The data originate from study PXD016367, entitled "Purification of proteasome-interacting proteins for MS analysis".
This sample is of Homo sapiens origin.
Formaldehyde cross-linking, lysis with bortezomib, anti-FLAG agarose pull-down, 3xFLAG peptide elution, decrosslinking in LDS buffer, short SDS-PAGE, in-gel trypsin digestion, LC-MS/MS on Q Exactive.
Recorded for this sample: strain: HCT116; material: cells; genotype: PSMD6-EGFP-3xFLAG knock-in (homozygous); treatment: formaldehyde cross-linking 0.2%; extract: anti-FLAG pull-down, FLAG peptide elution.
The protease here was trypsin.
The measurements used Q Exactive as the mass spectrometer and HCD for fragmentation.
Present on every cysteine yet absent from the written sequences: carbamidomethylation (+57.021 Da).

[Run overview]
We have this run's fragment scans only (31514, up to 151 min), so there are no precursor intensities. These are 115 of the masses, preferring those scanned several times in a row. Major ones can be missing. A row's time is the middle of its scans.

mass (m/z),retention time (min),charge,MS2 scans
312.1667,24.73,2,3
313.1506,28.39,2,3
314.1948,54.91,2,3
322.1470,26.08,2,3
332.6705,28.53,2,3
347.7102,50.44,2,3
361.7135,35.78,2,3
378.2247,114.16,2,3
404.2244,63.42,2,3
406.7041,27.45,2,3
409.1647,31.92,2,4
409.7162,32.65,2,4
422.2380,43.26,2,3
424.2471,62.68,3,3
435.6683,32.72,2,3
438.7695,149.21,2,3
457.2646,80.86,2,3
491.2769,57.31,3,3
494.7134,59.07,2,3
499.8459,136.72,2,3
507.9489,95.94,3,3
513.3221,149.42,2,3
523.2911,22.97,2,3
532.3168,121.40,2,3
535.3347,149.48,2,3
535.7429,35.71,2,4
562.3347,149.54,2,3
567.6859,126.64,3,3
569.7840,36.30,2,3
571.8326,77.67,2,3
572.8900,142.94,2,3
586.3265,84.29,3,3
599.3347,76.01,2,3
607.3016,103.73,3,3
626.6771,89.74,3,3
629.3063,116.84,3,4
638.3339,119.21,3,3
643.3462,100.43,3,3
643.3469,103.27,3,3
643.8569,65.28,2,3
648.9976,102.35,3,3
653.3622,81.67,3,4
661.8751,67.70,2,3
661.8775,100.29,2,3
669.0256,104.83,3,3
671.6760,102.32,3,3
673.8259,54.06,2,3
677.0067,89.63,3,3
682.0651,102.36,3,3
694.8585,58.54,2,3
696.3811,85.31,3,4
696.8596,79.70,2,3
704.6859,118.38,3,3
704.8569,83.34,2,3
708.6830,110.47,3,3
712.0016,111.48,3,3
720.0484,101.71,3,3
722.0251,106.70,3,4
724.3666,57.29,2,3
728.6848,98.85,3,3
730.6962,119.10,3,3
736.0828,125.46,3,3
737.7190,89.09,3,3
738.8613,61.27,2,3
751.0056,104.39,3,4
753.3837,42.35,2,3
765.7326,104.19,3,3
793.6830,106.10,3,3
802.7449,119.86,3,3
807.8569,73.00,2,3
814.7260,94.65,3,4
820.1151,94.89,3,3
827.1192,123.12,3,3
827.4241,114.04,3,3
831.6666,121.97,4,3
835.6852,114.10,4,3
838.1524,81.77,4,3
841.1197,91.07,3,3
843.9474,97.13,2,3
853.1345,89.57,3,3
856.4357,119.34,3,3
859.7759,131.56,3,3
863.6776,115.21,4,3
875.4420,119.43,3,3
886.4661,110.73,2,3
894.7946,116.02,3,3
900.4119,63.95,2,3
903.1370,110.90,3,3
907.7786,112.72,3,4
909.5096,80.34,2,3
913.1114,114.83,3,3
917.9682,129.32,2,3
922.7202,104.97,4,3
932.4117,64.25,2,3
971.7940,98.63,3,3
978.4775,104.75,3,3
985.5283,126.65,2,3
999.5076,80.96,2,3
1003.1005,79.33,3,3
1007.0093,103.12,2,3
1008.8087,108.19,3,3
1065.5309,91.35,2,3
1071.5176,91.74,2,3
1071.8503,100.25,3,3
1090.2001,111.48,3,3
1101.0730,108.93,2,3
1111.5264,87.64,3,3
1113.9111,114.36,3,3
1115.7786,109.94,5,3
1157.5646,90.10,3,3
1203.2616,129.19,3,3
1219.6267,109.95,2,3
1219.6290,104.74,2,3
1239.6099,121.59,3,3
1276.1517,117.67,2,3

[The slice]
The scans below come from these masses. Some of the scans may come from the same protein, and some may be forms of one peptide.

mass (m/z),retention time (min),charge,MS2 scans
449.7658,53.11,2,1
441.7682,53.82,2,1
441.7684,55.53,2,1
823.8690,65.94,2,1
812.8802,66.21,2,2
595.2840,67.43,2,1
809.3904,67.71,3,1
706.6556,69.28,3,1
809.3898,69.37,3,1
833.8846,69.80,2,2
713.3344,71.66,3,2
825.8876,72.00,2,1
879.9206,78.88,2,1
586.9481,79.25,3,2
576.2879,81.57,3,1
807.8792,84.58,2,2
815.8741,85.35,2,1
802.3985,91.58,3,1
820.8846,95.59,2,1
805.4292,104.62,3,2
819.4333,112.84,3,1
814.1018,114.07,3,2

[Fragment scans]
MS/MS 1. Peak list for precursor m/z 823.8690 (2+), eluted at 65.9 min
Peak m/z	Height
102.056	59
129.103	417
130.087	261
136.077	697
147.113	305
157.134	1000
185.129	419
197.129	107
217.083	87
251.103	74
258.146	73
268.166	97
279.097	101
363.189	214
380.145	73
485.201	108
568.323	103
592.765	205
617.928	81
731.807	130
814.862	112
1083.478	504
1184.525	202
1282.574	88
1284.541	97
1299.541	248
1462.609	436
Peptide candidates:
- AIYDTPCIQAESEK with a sodium ion in place of a proton (+21.982 Da) (unlocalised) (tentative)
Interpreted peaks: a2 157.134, imm(Y) 136.077, y9 1083.478, y12 1462.609, b2 185.129, y1-H2O 129.103, y1 147.113, y1-NH3 130.087, y11 1299.541, y3 363.189, y10²⁺ 592.765, y10 1184.525, y12²⁺ 731.807, precursor-H2O²⁺ 814.862, y8-NH3²⁺ 485.201, int. YD 279.097, b11 1284.541, int. DT 217.083, int. YD-CO 251.103, y2-H2O 258.146, int. YDT 380.145, imm(E) 102.056

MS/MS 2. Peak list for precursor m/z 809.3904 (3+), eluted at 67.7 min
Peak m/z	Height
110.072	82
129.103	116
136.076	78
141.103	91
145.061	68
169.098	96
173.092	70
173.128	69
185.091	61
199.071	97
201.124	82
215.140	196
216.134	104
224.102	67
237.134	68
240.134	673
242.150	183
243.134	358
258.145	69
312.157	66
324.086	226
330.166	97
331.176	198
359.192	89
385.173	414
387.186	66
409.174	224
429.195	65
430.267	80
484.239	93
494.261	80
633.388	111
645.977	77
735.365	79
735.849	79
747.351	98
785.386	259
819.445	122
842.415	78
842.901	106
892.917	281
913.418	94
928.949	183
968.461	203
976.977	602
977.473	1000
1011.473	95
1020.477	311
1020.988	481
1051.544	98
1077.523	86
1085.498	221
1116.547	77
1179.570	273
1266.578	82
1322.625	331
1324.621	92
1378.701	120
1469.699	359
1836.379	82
Peptide candidates:
- GSLESPATDVFGSTEEGEKRW[+15.9949]K (fair)
Interpreted peaks: y17²⁺ iso1 977.473, b3-H2O 240.134, y17²⁺ 976.977, int. ESPA 385.173, y12 1469.699, y11 1322.625, y18²⁺ 1020.477, y15²⁺ 892.917, y17-NH3²⁺ 968.461, y2-H2O 331.176, y6 819.445, y1-H2O 129.103, y4 633.388, int. SLE 330.166, y18-H2O²⁺ 1011.473, int. PATDV 484.239, a4 359.192, y8 1077.523, y12²⁺ 735.365, y14²⁺ 842.415, b3 258.145, b2 145.061, int. SLE-H2O 312.157, b4 387.186

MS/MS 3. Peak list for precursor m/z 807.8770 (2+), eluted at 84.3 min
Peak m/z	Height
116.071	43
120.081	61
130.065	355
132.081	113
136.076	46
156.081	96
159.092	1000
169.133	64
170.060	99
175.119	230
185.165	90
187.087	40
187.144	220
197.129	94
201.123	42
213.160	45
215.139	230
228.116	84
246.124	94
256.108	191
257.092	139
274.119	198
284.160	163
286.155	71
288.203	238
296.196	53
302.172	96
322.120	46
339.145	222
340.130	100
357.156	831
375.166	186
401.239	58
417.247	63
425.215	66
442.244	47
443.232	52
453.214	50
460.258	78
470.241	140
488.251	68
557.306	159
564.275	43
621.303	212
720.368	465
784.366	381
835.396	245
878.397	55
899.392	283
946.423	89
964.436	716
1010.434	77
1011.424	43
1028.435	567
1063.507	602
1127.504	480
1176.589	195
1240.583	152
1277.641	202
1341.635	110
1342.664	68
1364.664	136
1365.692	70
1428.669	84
Peptide candidates:
- WSTLVEDYGM[+15.9949]ELR (firm)
Interpreted peaks: imm(W) 159.092, b3-H2O 357.156, y8-CH4SO 964.436, y9-CH4SO 1063.507, y8 1028.435, y9 1127.504, y6-CH4SO 720.368, y6 784.366, y7 899.392, y7-CH4SO 835.396, y2 288.203, int. TL 215.139, y1 175.119, int. TL-CO 187.144, y5 621.303, y11-CH4SO 1277.641, b2 274.119, y10-CH4SO 1176.589, b2-H2O 256.108, b3 375.166, int. STL-H2O 284.160, y5-CH4SO 557.306, y10 1240.583, b4-H2O 470.241, y12-CH4SO 1364.664, y11 1341.635, int. STL 302.172, a2 246.124, int. TL-H2O 197.129, int. LV-CO 185.165, y12 1428.669, a4 460.258, y8-H2O 1010.434, b4 488.251, y3 417.247, int. STLV 401.239, imm(Y) 136.076, int. LV 213.160

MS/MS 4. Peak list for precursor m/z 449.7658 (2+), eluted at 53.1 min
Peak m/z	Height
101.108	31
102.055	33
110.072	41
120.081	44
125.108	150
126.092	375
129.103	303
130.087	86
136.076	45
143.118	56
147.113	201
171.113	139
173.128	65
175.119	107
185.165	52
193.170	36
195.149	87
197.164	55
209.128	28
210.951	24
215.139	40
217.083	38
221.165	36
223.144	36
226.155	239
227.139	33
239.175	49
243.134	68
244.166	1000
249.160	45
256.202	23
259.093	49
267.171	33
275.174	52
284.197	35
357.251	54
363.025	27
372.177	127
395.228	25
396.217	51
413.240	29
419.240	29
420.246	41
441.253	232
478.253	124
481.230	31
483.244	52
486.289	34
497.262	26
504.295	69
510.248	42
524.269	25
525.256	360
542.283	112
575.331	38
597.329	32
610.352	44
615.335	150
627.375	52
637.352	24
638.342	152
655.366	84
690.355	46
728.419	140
Peptide candidates:
- [+42.0106]-KLEEIPK (good)
Interpreted peaks: y2 244.166, b4-NH3 525.256, y1-H2O 129.103, y2-H2O 226.155, precursor-NH3²⁺ 441.253, y1 147.113, b5-NH3 638.342, y5 615.335, y6 728.419, b1 171.113, int. LEE 372.177, b4 542.283, y1-NH3 130.087, b5 655.366, int. LE 243.134, a1 143.118, y3 357.251, a5 627.375, b3-NH3 396.217, int. EE 259.093, int. LE-CO 215.139, b2 284.197, y4 486.289, b2-NH3 267.171, imm(E) 102.055, y2-NH3 227.139, y5-H2O 597.329, imm(K) 101.108, b3 413.240, b3-H2O 395.228, b4-H2O 524.269, b5-H2O 637.352, a2 256.202

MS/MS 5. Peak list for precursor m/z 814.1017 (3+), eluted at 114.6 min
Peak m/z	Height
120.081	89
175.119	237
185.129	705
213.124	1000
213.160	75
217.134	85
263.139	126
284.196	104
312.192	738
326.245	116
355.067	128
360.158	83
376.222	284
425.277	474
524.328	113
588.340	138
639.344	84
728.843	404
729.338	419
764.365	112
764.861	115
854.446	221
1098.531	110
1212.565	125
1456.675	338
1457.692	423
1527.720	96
Peptide candidates:
- [+26.0157]-SVVLYVILAPFDNEQSDLVHR (good)
Interpreted peaks: b2 213.124, b3 312.192, a2 185.129, b4 425.277, y12²⁺ iso1 729.338, y12²⁺ 728.843, y12 1456.675, int. VLY 376.222, y1 175.119, y7 854.446, b5 588.340, int. YV 263.139, y10 1212.565, int. VIL 326.245, y13²⁺ iso1 764.861, y4 524.328, y13²⁺ 764.365, a3 284.196, y13 1527.720, imm(F) 120.081, int. PFD 360.158, int. VL 213.160

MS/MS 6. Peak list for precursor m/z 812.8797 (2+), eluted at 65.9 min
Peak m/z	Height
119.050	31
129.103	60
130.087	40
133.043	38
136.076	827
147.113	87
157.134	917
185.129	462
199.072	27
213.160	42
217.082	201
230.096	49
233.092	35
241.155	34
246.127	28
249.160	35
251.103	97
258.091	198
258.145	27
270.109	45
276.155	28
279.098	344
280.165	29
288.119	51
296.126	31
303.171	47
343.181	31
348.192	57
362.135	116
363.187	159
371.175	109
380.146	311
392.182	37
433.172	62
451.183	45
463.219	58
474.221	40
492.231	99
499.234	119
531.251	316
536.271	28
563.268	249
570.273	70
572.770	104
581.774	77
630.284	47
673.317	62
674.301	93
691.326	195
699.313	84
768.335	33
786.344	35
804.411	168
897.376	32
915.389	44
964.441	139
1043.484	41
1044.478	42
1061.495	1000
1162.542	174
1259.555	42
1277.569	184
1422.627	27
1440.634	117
Peptide candidates:
- AIYDTPCIQAESEK (firm)
Interpreted peaks: y9 1061.495, a2 157.134, imm(Y) 136.076, b2 185.129, int. YD 279.098, y9²⁺ 531.251, int. YDT 380.146, y5 563.268, int. DT 217.082, int. PC 258.091, y6 691.326, y11 1277.569, y10 1162.542, y7 804.411, y3 363.187, y8 964.441, int. PCIQ 499.234, y12 1440.634, int. YDT-H2O 362.135, int. PCI 371.175, y10-H2O²⁺ 572.770, y4 492.231, int. YD-CO 251.103, y6-NH3 674.301, y1 147.113, int. PCIQAE 699.313, y10²⁺ 581.774, int. PCIQA 570.273, y6-H2O 673.317, y1-H2O 129.103, b4 463.219, b3 348.192, int. AES 288.119, int. PC-CO 230.096, y11-H2O²⁺ 630.284, int. AES-H2O 270.109, y11-H2O 1259.555, b9-H2O 1044.478, y9-H2O 1043.484, y1-NH3 130.087, y4-H2O 474.221, imm(C(cam)) 133.043, int. IYD 392.182, y2 276.155, y12-H2O 1422.627, y2-H2O 258.145, int. DT-H2O 199.072

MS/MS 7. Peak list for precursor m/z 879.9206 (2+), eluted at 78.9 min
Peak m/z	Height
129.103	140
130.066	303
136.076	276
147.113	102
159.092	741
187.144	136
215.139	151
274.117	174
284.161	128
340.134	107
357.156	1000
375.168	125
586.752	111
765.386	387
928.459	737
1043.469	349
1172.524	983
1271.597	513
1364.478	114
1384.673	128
Compared with scan 3, the neutral mass is about 144.09 Da heavier. Recurring here: scan 3's b2 and b3. Shifted by that mass: that scan's y5 to 765.386 (y6 here), y6 to 928.459 (y7 here), y7 to 1043.469 (y8 here), y8 to 1172.524 (y9 here), y9 to 1271.597 (y10 here).
Peptide candidates:
- WSTLVEDYGM[+31.9898]ELRK (fair)
Interpreted peaks: b3-H2O 357.156, y9 1172.524, imm(W) 159.092, y7 928.459, y10 1271.597, y6 765.386, y8 1043.469, imm(Y) 136.076, b2 274.117, int. TL 215.139, y1-H2O 129.103, int. TL-CO 187.144, y11 1384.673, b3 375.168, y1 147.113

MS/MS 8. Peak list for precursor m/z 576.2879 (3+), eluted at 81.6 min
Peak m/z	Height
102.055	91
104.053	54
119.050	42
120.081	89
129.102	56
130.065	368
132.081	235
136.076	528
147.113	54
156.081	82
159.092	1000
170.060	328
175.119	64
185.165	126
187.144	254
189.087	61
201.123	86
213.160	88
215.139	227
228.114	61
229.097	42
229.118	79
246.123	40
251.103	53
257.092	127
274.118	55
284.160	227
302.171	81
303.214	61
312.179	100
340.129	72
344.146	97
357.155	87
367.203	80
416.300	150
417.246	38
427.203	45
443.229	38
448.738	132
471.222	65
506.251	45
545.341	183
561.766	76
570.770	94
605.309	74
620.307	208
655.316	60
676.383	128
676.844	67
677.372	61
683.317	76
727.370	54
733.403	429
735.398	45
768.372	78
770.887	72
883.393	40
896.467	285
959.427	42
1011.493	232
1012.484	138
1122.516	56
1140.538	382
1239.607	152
Against scan 3, this peptide measures about 112.10 Da heavier. Shared peaks include that scan's b2. Moved by the same mass: scan 3's y5 to 733.403 (y6 here), y6 to 896.467 (y7 here), y7 to 1011.493 (y8 here), y8 to 1140.538 (y9 here), y9 to 1239.607 (y10 here).
Peptide candidates:
- WSTLVEDYGMELRK (firm)
Interpreted peaks: imm(W) 159.092, imm(Y) 136.076, y6 733.403, y9 1140.538, y7 896.467, int. TL-CO 187.144, y8 1011.493, int. STL-H2O 284.160, int. TL 215.139, y10²⁺ 620.307, y4 545.341, y10 1239.607, y3 416.300, y7²⁺ 448.738, y5 676.383, int. LV-CO 185.165, int. VED 344.146, y9²⁺ 570.770, imm(E) 102.055, int. LV 213.160, b3-H2O 357.155, int. VE-CO 201.123, int. STL 302.171, y6²⁺ 367.203, int. VE 229.118, y9-H2O²⁺ 561.766, y13²⁺ 770.887, y11²⁺ 676.844, int. ST 189.087, y2 303.214, y9-H2O 1122.516, y1-H2O 129.102, b2 274.118, imm(M) 104.053, y1 147.113, y12²⁺ 727.370, y8²⁺ 506.251, a2 246.123

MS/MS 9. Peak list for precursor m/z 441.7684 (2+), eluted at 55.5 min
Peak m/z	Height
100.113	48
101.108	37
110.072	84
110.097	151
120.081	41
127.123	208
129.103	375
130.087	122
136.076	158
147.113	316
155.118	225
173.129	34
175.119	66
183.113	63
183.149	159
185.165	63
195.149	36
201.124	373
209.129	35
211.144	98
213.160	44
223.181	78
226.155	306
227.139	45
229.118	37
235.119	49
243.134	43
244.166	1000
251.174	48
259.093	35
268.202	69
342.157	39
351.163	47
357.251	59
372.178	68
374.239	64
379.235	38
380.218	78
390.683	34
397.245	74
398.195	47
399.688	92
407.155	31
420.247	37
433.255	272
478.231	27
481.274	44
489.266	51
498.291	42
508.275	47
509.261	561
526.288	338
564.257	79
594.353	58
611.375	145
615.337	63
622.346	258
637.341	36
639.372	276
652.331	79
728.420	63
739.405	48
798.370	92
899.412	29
Relative to scan 4, this peptide measures about 15.99 Da lighter. The peaks in common include scan 4's y1, y2, y3, y5 and y6. Moved by the same mass: that scan's b1 to 155.118, b2 to 268.202, b3 to 397.245, b4 to 526.288, b5 to 639.372.
Peptide candidates:
- [+26.0157]-KLEEIPK (good)
Interpreted peaks: y2 244.166, b4-NH3 509.261, y1-H2O 129.103, b4 526.288, y1 147.113, y2-H2O 226.155, b5 639.372, precursor-NH3²⁺ 433.255, b5-NH3 622.346, b1 155.118, a1 127.123, int. IP-CO 183.149, a5 611.375, y1-NH3 130.087, int. IP 211.144, b3-NH3 380.218, b3 397.245, b2 268.202, int. LEE 372.178, y6 728.420, y5 615.337, y3 357.251, b2-NH3 251.174, b4-H2O 508.275, y2-NH3 227.139, int. LE 243.134, a4 498.291, b3-H2O 379.235, imm(K) 101.108, int. EE 259.093

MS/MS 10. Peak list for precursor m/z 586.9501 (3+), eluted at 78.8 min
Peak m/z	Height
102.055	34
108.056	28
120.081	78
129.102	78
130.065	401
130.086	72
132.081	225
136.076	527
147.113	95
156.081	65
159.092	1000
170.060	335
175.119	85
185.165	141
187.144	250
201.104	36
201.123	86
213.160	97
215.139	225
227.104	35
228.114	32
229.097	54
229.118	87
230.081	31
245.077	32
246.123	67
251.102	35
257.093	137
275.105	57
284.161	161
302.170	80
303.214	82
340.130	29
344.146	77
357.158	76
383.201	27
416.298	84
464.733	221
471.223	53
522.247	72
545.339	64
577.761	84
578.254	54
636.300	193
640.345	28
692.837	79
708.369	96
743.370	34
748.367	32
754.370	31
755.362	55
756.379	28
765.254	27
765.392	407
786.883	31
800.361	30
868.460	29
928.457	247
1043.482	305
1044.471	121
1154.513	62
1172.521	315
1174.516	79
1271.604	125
Relative to scan 8, this peptide measures about 31.99 Da heavier. The peaks in common include that scan's y1, y2, y3 and y4. Shifted by that mass, divided by the ion's charge: scan 8's y5 to 708.369, y6 to 765.392, y6²⁺ to 383.201, y7 to 928.457, y7²⁺ to 464.733.
Peptide candidates:
- WSTLVEDYGM[+31.9898]ELRK (good)
Interpreted peaks: imm(W) 159.092, imm(Y) 136.076, y6 765.392, y9 1172.521, y8 1043.482, int. TL-CO 187.144, y7 928.457, int. TL 215.139, y7²⁺ 464.733, y10²⁺ 636.300, int. STL-H2O 284.161, int. LV-CO 185.165, y10 1271.604, int. LV 213.160, y5 708.369, y1 147.113, int. VE 229.118, int. VE-CO 201.123, y3 416.298, y9-H2O²⁺ 577.761, y2 303.214, int. STL 302.170, y11²⁺ 692.837, y1-H2O 129.102, int. VED 344.146, b3-H2O 357.158, y8²⁺ 522.247, y1-NH3 130.086, a2 246.123, y4 545.339, y9-H2O 1154.513, y9-NH3²⁺ 578.254, imm(E) 102.055, y12²⁺ 743.370, y6-NH3 748.367, int. ED 245.077, y13²⁺ 786.883, y6²⁺ 383.201

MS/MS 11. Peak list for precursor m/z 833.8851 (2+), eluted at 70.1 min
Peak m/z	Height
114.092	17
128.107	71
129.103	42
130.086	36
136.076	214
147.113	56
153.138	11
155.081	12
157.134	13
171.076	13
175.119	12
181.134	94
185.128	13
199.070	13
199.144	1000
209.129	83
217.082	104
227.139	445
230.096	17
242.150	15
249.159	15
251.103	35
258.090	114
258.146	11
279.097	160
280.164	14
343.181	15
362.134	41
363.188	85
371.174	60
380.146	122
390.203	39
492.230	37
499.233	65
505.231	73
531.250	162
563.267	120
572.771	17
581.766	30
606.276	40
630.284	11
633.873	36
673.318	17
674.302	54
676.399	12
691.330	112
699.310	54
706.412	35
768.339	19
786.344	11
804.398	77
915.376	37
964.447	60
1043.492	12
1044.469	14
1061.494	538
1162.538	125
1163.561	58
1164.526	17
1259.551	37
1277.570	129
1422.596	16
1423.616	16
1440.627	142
Against scan 6, the neutral mass is about 42.01 Da heavier. Recurring here: scan 6's y5, y6, y8, y9, y9²⁺, y10, y11 and y12. Shifted by that mass: that scan's b2 to 227.139, b3 to 390.203, b4 to 505.231.
Peptide candidates:
- [+42.0106]-AIYDTPCIQAESEK (fair)
Interpreted peaks: a2 199.144, y9 1061.494, b2 227.139, imm(Y) 136.076, y9²⁺ 531.250, int. YD 279.097, y12 1440.627, y11 1277.570, y10 1162.538, int. YDT 380.146, y5 563.267, int. PC 258.090, y6 691.330, int. DT 217.082, y3 363.188, b2-H2O 209.129, b4 505.231, int. PCIQ 499.233, int. PCI 371.174, y8 964.447, y1 147.113, y6-NH3 674.302, int. PCIQAE 699.310, y1-H2O 129.103, int. YDT-H2O 362.134, b5 606.276, b3 390.203, y11-H2O 1259.551, y4 492.230, y1-NH3 130.086, int. YD-CO 251.103, int. PC-CO 230.096, y10-H2O²⁺ 572.771, y6-H2O 673.318, y12-NH3 1423.616, int. IQ 242.150, y9-NH3 1044.469, int. DT-H2O 199.070, y9-H2O 1043.492, y11-H2O²⁺ 630.284, y2-H2O 258.146

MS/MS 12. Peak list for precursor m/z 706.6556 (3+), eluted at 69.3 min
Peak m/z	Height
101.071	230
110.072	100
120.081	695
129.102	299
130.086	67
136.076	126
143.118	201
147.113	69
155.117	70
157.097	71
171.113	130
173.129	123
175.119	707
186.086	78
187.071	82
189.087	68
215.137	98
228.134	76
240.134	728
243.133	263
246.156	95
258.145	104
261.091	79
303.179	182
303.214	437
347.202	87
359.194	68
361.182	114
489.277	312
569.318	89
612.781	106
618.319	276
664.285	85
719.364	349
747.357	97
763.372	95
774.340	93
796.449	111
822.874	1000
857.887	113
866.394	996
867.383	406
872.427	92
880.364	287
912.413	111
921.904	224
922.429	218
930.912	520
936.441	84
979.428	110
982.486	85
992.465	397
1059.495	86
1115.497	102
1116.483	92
Peptide candidates:
- GSLESPATDVFGSTEEGEKR with a sodium ion in place of a proton (+21.982 Da) (unlocalised) (good)
Interpreted peaks: y15²⁺ 822.874, y16²⁺ 866.394, b3-H2O 240.134, y1 175.119, imm(F) 120.081, y17²⁺ 930.912, y2 303.214, y9 992.465, y4 489.277, b9 880.364, y5 618.319, int. LE 243.133, y17-H2O²⁺ 921.904, y16-NH3²⁺ 857.887, b10 979.428, b3 258.145, int. LE-CO 215.137, y6 747.357, y14²⁺ 774.340, int. EG 187.071, int. ST 189.087

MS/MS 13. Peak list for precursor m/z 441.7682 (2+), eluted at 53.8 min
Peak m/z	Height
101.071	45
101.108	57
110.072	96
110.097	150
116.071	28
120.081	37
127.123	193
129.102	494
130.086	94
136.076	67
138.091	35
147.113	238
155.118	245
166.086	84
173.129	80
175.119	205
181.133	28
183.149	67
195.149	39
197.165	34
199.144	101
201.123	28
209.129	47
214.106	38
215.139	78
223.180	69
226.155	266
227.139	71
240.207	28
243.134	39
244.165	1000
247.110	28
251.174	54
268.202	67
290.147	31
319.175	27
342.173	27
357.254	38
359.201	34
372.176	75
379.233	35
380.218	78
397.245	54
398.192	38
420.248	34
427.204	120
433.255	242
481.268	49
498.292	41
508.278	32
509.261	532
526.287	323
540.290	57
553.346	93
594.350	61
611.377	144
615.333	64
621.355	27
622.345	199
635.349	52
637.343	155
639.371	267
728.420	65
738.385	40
Same precursor as scan 9, but 2 min earlier. Shared peaks include scan 9's b3, b4, b5, y1, y2, y3, y5 and y6.
Peptide candidates:
- [+26.0157]-KLEEIPK (good)
Interpreted peaks: y2 244.165, b4-NH3 509.261, y1-H2O 129.102, b4 526.287, b5 639.371, y2-H2O 226.155, b1 155.118, precursor-NH3²⁺ 433.255, y1 147.113, b5-NH3 622.345, a1 127.123, a5 611.377, y1-NH3 130.086, int. LE-CO 215.139, b3-NH3 380.218, int. LEE 372.176, y2-NH3 227.139, b2 268.202, y6 728.420, y5 615.333, imm(K) 101.108, b3 397.245, b2-NH3 251.174, a4 498.292, int. LE 243.134, y3 357.254, b3-H2O 379.233, b4-H2O 508.278, a2 240.207, b5-H2O 621.355

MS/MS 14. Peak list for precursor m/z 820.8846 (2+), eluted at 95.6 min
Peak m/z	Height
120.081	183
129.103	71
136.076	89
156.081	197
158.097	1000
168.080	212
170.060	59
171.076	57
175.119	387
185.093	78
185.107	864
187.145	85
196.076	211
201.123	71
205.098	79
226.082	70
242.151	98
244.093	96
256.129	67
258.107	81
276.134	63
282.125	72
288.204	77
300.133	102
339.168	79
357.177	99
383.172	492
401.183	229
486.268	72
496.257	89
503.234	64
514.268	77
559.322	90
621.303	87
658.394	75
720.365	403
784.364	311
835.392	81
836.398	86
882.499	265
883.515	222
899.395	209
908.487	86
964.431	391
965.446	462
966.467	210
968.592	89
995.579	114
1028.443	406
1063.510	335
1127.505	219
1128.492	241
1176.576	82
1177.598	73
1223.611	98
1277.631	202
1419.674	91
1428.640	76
Against scan 3, the neutral mass is about 26.02 Da heavier. Shared peaks include scan 3's y1, y2, y5, y6, y7, y8 and y9. Shifted by that mass: that scan's b2 to 300.133, b3 to 401.183, b4 to 514.268.
Peptide candidates:
- [+26.0157]-WSTLVEDYGM[+15.9949]ELR (good)
Interpreted peaks: a1 185.107, b3-H2O 383.172, y8 1028.443, y6-CH4SO 720.365, y1 175.119, y9-CH4SO 1063.510, y6 784.364, b3 401.183, y9 1127.505, y7 899.395, y11-CH4SO 1277.631, b2 300.133, imm(Y) 136.076, b4-H2O 496.257, y5 621.303, y7-CH4SO iso1 836.398, y7-CH4SO 835.392, b4 514.268, y2 288.204, a4 486.268, b2-H2O 282.125

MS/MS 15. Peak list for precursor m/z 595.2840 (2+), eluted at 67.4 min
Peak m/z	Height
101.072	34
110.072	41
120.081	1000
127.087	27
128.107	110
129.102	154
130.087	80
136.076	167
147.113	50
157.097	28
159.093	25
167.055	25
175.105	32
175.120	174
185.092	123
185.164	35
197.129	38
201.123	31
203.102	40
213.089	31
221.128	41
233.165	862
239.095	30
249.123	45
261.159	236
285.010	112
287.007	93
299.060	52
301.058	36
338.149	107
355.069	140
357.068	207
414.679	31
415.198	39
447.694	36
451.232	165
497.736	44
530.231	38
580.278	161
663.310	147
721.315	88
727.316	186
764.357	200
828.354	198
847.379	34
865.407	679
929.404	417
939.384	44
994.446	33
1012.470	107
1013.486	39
Peptide candidates:
- LFTTM[+15.9949]ELM[+31.9898]R (good)
Interpreted peaks: imm(F) 120.081, a2 233.165, y7-CH4SO 865.407, y7 929.404, b2 261.159, y6-CH4SO 764.357, y6 828.354, y5 727.316, y1 175.120, y3 451.232, y4 580.278, y5-CH4SO 663.310, int. TT-H2O 185.092, y2 338.149, y8-CH4SO 1012.470, b6-H2O 721.315, int. FT 249.123, int. FT-CO 221.128, int. TT 203.102, y8-NH3²⁺ 530.231, int. TT-CO 175.105, y6²⁺ 414.679

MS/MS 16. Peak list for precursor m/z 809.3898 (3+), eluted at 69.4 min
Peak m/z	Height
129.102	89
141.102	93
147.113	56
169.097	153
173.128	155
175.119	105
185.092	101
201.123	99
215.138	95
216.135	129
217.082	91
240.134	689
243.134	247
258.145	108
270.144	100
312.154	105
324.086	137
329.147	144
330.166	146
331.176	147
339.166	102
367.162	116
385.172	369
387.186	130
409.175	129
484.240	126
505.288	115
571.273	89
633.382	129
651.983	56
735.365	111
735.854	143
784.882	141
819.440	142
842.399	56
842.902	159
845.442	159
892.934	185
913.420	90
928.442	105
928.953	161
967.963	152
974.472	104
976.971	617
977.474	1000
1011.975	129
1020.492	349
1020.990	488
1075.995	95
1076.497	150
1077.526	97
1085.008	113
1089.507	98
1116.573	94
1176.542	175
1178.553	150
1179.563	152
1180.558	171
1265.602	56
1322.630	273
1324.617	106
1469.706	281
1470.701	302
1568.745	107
Compared with scan 12, this peptide measures about 308.20 Da heavier. Recurring here: that scan's b3. Shifted by that mass, divided by the ion's charge: scan 12's y14²⁺ to 928.442 (y16²⁺ here), y15²⁺ to 976.971 (y17²⁺ here), y16²⁺ to 1020.492 (y18²⁺ here), y17²⁺ to 1085.008 (y19²⁺ here).
Peptide candidates:
- GSLESPATDVFGSTEEGEKRW[+15.9949]K (fair)
Interpreted peaks: y17²⁺ iso1 977.474, b3-H2O 240.134, y17²⁺ 976.971, y18²⁺ iso1 1020.990, int. ESPA 385.172, y18²⁺ 1020.492, y12 iso1 1470.701, y12 1469.706, y11 1322.630, int. LE 243.134, y15²⁺ 892.934, y21-NH3²⁺ 1176.542, int. SL-CO 173.128, int. PA 169.097, y17-H2O²⁺ 967.963, y19-NH3²⁺ 1076.497, y2-H2O 331.176, int. SLE 330.166, y6 819.440, y13²⁺ 784.882, b4 387.186, y18-NH3²⁺ 1011.975, y4 633.382, int. PATDV 484.240, y3 505.288, y19²⁺ 1085.008, y12²⁺ 735.365, b3 258.145, y13 1568.745, int. SLE-H2O 312.154, y16²⁺ 928.442, int. SP 185.092, int. PAT 270.144, int. SL 201.123, y8 1077.526, int. LE-CO 215.138, y19-H2O²⁺ 1075.995, int. PA-CO 141.102, int. ES 217.082, b6 571.273, y1-H2O 129.102, y10 1265.602, y1 147.113, y14²⁺ 842.399

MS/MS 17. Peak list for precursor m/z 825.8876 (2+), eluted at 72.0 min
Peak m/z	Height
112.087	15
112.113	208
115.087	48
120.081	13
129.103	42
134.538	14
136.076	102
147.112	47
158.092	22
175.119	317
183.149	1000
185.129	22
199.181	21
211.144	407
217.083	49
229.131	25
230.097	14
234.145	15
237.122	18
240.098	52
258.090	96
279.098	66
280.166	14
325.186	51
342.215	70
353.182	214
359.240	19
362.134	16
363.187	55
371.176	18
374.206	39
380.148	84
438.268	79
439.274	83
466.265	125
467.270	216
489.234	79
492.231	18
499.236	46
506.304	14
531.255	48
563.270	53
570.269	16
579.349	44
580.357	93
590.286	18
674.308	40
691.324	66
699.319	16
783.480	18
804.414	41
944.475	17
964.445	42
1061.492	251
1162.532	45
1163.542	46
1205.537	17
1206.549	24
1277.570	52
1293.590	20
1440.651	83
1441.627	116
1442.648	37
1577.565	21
Against scan 6, the neutral mass is about 26.02 Da heavier. Recurring here: scan 6's y6, y7, y8, y9, y9²⁺, y10, y11 and y12. Moved by the same mass: that scan's b2 to 211.144, b3 to 374.206, b4 to 489.234.
Peptide candidates:
- [+26.0157]-AIYDTPCIQAESEK (good)
Interpreted peaks: a2 183.149, b2 211.144, y9 1061.492, imm(Y) 136.076, int. PC 258.090, int. YDT 380.148, y12 1440.651, b4 489.234, int. YD 279.098, y6 691.324, y3 363.187, y5 563.270, y11 1277.570, int. DT 217.083, y9²⁺ 531.255, y1 147.112, int. PCIQ 499.236, y10 iso1 1163.542, y10 1162.532, y8 964.445, y1-H2O 129.103, y7 804.414, y6-NH3 674.308, b3 374.206, int. PCI 371.176, b5 590.286, y4 492.231, int. YDT-H2O 362.134, int. PCIQA 570.269, int. PC-CO 230.097

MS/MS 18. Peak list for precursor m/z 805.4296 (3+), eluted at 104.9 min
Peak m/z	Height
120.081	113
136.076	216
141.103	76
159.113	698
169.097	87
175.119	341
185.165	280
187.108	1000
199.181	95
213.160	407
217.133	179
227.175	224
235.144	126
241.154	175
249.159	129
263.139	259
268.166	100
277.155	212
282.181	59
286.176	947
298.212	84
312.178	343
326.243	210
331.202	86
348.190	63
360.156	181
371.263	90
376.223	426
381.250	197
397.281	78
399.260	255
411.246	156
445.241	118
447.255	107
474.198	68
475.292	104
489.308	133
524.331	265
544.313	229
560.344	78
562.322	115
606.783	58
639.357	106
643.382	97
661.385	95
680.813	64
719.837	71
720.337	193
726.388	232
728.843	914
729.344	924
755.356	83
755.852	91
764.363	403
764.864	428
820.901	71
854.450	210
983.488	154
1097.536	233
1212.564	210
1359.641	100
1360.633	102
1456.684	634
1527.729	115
Against scan 5, this peptide measures about 26.02 Da lighter. The peaks in common include scan 5's y1, y4, y7, y10, y12, y12²⁺, y13 and y13²⁺. Moved by the same mass: scan 5's b2 to 187.108, b3 to 286.176, b4 to 399.260, b5 to 562.322.
Peptide candidates:
- SVVLYVILAPFDNEQSDLVHR (firm)
Interpreted peaks: b2 187.108, b3 286.176, y12²⁺ iso1 729.344, y12²⁺ 728.843, a2 159.113, y12 1456.684, y13²⁺ iso1 764.864, int. VLY 376.223, int. VL 213.160, y13²⁺ 764.363, y2 312.178, y1 175.119, int. VL-CO 185.165, y4 524.331, int. YV 263.139, b4 399.260, y9 1097.536, y6 726.388, b5-H2O 544.313, int. IL 227.175, imm(Y) 136.076, int. LY 277.155, y7 854.450, int. VIL 326.243, y10 1212.564, b4-H2O 381.250, y12-NH3²⁺ 720.337, int. PFD 360.156, y3 411.246, y8 983.488, int. LYVI 489.308, int. LY-CO 249.159, int. YV-CO 235.144, y13 1527.729, b5 562.322, imm(F) 120.081, y5 639.357, int. VVLY 475.292, y11 iso1 1360.633, b3-H2O 268.166, y11 1359.641, b6-H2O 643.382, b6 661.385, int. IL-CO 199.181, y13-NH3²⁺ 755.852, a4 371.263, b2-H2O 169.097, int. ILA 298.212, y13-H2O²⁺ 755.356, int. VILA 397.281, y12-H2O²⁺ 719.837, y14²⁺ 820.901, int. PFDN 474.198, int. LAP 282.181, y10²⁺ 606.783

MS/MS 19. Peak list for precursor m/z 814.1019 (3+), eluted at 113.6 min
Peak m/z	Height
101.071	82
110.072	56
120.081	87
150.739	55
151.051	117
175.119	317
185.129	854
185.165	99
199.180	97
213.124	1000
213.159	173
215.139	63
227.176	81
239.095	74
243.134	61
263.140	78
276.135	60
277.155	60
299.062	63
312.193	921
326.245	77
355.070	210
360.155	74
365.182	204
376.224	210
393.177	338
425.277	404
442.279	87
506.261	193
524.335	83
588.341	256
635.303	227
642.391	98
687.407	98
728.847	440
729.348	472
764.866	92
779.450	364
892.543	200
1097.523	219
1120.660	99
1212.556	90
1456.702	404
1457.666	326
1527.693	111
The same precursor as scan 5. Recurring here: that scan's b3, b4, b5, y1, y4, y10, y12 and y12²⁺.
Peptide candidates:
- [+26.0157]-SVVLYVILAPFDNEQSDLVHR (good)
Interpreted peaks: b2 213.124, b3 312.193, a2 185.129, y12²⁺ iso1 729.348, y12²⁺ 728.847, y12 1456.702, b4 425.277, y1 175.119, b5 588.341, y9 1097.523, int. VLY 376.224, int. VL 213.159, int. VL-CO 185.165, b6 687.407, int. IL-CO 199.180, y10 1212.556, imm(F) 120.081, y4 524.335, imm(Q) 101.071, int. IL 227.176, int. YV 263.140, int. VIL 326.245, int. PFD 360.155, int. LY 277.155, imm(H) 110.072

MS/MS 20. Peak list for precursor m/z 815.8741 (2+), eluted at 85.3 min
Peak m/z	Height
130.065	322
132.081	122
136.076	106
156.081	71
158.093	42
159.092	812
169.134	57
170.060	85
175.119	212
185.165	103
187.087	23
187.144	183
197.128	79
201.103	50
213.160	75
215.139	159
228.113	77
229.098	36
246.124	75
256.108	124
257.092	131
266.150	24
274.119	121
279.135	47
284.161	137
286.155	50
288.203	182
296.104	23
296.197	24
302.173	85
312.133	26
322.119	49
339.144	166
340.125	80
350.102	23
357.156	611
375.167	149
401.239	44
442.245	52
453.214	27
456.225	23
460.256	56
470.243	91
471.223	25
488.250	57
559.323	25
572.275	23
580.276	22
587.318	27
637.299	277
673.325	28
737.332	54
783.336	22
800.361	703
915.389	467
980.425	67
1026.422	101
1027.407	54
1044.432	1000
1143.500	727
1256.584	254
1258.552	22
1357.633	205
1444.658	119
Against scan 10, the neutral mass is about 128.09 Da lighter. Moved by the same mass: scan 10's y2 to 175.119 (y1 here), y3 to 288.203 (y2 here), y5 to 580.276 (y4 here), y6 to 637.299 (y5 here), y7 to 800.361 (y6 here).
Peptide candidates:
- WSTLVEDYGM[+31.9898]ELR (good)
Interpreted peaks: y8 1044.432, imm(W) 159.092, y9 1143.500, y6 800.361, b3-H2O 357.156, y7 915.389, y5 637.299, y10 1256.584, y1 175.119, y11 1357.633, int. TL-CO 187.144, y2 288.203, int. TL 215.139, b3 375.167, int. STL-H2O 284.161, b2-H2O 256.108, b2 274.119, y12 1444.658, imm(Y) 136.076, int. LV-CO 185.165, y8-H2O 1026.422, b4-H2O 470.243, int. STL 302.173, int. TL-H2O 197.128, a2 246.124, int. LV 213.160, b4 488.250, a4 460.256, y8-NH3 1027.407, int. STLV 401.239, y1-NH3 158.093, b5 587.318, a5 559.323, int. GM[+31.9898]E 350.102, y4 580.276, y6-NH3 783.336

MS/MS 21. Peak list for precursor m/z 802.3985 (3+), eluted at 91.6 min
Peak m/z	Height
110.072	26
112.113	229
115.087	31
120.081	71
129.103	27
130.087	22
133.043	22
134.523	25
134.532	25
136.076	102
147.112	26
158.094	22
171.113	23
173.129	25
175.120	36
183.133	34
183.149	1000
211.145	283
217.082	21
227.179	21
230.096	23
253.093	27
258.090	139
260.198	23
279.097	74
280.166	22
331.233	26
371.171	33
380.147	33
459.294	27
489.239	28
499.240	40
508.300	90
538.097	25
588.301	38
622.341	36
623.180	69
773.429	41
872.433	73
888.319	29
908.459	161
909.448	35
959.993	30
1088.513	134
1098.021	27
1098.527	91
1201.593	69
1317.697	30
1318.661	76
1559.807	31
Peptide candidates:
- [+26.0157]-AIYDTPCIQAESEKWQQALK (speculative)
Interpreted peaks: a2 183.149, b2 211.145, y15²⁺ 908.459, int. PC 258.090, b9 1088.513, imm(Y) 136.076, int. YD 279.097, y6 773.429, int. YDT 380.147, y11 1317.697, b4 489.239, y18²⁺ 1098.021, y4 459.294, y1-H2O 129.103, y1 147.112, y3 331.233, y2 260.198, int. PC-CO 230.096, imm(C(cam)) 133.043, y1-NH3 130.087, int. DT 217.082

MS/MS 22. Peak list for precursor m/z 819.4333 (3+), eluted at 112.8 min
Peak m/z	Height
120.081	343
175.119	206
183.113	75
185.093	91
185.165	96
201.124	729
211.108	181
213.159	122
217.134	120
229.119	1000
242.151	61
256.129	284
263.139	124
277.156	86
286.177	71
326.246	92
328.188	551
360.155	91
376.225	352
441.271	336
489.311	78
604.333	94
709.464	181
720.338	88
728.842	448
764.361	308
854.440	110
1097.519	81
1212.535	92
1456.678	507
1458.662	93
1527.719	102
Peptide candidates:
- [+42.0106]-SVVLYVILAPFDNEQSDLVHR (tentative)
Interpreted peaks: b2 229.119, a2 201.124, b3 328.188, y12 1456.678, y12²⁺ 728.842, int. VLY 376.225, imm(F) 120.081, b4 441.271, y13²⁺ 764.361, y1 175.119, b2-H2O 211.108, int. YV 263.139, int. VL 213.159, y7 854.440, y13 1527.719, int. VL-CO 185.165, b5 604.333, int. VIL 326.246, int. PFD 360.155, y12-NH3²⁺ 720.338, int. LY 277.156, y9 1097.519

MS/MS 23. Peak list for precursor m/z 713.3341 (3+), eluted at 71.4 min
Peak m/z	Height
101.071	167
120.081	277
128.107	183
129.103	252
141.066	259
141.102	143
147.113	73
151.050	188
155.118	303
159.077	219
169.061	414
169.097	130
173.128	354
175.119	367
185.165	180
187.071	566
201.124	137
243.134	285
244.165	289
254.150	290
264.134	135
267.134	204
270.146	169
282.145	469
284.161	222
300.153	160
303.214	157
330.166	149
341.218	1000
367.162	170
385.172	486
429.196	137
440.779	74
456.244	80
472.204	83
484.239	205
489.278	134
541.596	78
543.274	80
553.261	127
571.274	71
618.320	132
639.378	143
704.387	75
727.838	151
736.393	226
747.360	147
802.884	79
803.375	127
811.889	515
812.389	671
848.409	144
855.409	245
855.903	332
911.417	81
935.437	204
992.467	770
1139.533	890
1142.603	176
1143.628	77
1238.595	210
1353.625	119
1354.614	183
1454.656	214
Against scan 12, the neutral mass is about 20.04 Da heavier. The peaks in common include that scan's y1, y2, y4, y5, y6 and y9.
Peptide candidates:
- [+42.0106]-GSLESPATDVFGSTEEGEKR (good)
Interpreted peaks: y10 1139.533, y9 992.467, y15²⁺ iso1 812.389, b2 187.071, y15²⁺ 811.889, int. ESPA 385.172, b3-H2O 282.145, b2-H2O 169.061, y1 175.119, int. SL-CO 173.128, int. LE 243.134, imm(F) 120.081, y16²⁺ 855.409, a2 159.077, y13 1454.656, y11 1238.595, int. PATDV 484.239, y8 935.437, int. PAT 270.146, b3 300.153, y2 303.214, y13²⁺ 727.838, int. SLE 330.166, y6 747.360, y7 848.409, int. PA-CO 141.102, int. SL 201.124, b4 429.196, y4 489.278, y5 618.320, int. PA 169.097, y15-NH3²⁺ 803.375, y12 1353.625, y17-NH3²⁺ 911.417, y15-H2O²⁺ 802.884

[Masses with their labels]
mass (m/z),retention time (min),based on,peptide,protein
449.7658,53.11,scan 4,[+42.0106]-KLEEIPK,PSMD12
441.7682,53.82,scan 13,[+26.0157]-KLEEIPK,PSMD12
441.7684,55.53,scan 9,[+26.0157]-KLEEIPK,PSMD12
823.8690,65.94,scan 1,"AIYDTPCIQAESEK, carrying a sodium ion in place of a proton (+21.982 Da) at an undetermined site (only a guess)","PSMD12, if the peptide is right"
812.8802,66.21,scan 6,AIYDTPCIQAESEK,PSMD12
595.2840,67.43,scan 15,LFTTM[+15.9949]ELM[+31.9898]R,PSMD12
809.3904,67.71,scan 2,GSLESPATDVFGSTEEGEKRW[+15.9949]K (uncertain),"PSMD12, if the peptide is right"
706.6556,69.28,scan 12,"GSLESPATDVFGSTEEGEKR and a sodium ion in place of a proton (+21.982 Da), position not fixed by the fragments",PSMD12
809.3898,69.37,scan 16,GSLESPATDVFGSTEEGEKRW[+15.9949]K (uncertain),"PSMD12, if the peptide is right"
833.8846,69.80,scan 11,[+42.0106]-AIYDTPCIQAESEK (uncertain),"PSMD12, if the peptide is right"
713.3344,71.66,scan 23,[+42.0106]-GSLESPATDVFGSTEEGEKR,PSMD12
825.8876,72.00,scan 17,[+26.0157]-AIYDTPCIQAESEK,PSMD12
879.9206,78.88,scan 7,WSTLVEDYGM[+31.9898]ELRK (uncertain),"PSMD12, if the peptide is right"
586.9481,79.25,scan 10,WSTLVEDYGM[+31.9898]ELRK,PSMD12
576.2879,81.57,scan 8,WSTLVEDYGMELRK,PSMD12
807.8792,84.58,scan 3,WSTLVEDYGM[+15.9949]ELR,PSMD12
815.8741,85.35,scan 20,WSTLVEDYGM[+31.9898]ELR,PSMD12
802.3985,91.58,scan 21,[+26.0157]-AIYDTPCIQAESEKWQQALK (only a guess),"PSMD12, if the peptide is right"
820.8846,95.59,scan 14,[+26.0157]-WSTLVEDYGM[+15.9949]ELR,PSMD12
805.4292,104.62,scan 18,SVVLYVILAPFDNEQSDLVHR,PSMD12
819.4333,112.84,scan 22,[+42.0106]-SVVLYVILAPFDNEQSDLVHR (only a guess),"PSMD12, if the peptide is right"
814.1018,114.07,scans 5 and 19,[+26.0157]-SVVLYVILAPFDNEQSDLVHR,PSMD12

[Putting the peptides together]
- Scans 3, 4, 5, 6, 8, 9, 10, 12, 13, 14, 15, 17, 18, 19, 20 and 23: 7 peptides of 26S proteasome non-ATPase regulatory subunit 12 (PSMD12, O00232). These scans cover residues 249-262, 269-289, 295-301 and 308-350 of its 456 residues. Scans 1, 2, 7, 11, 16, 21 and 22 may belong here too.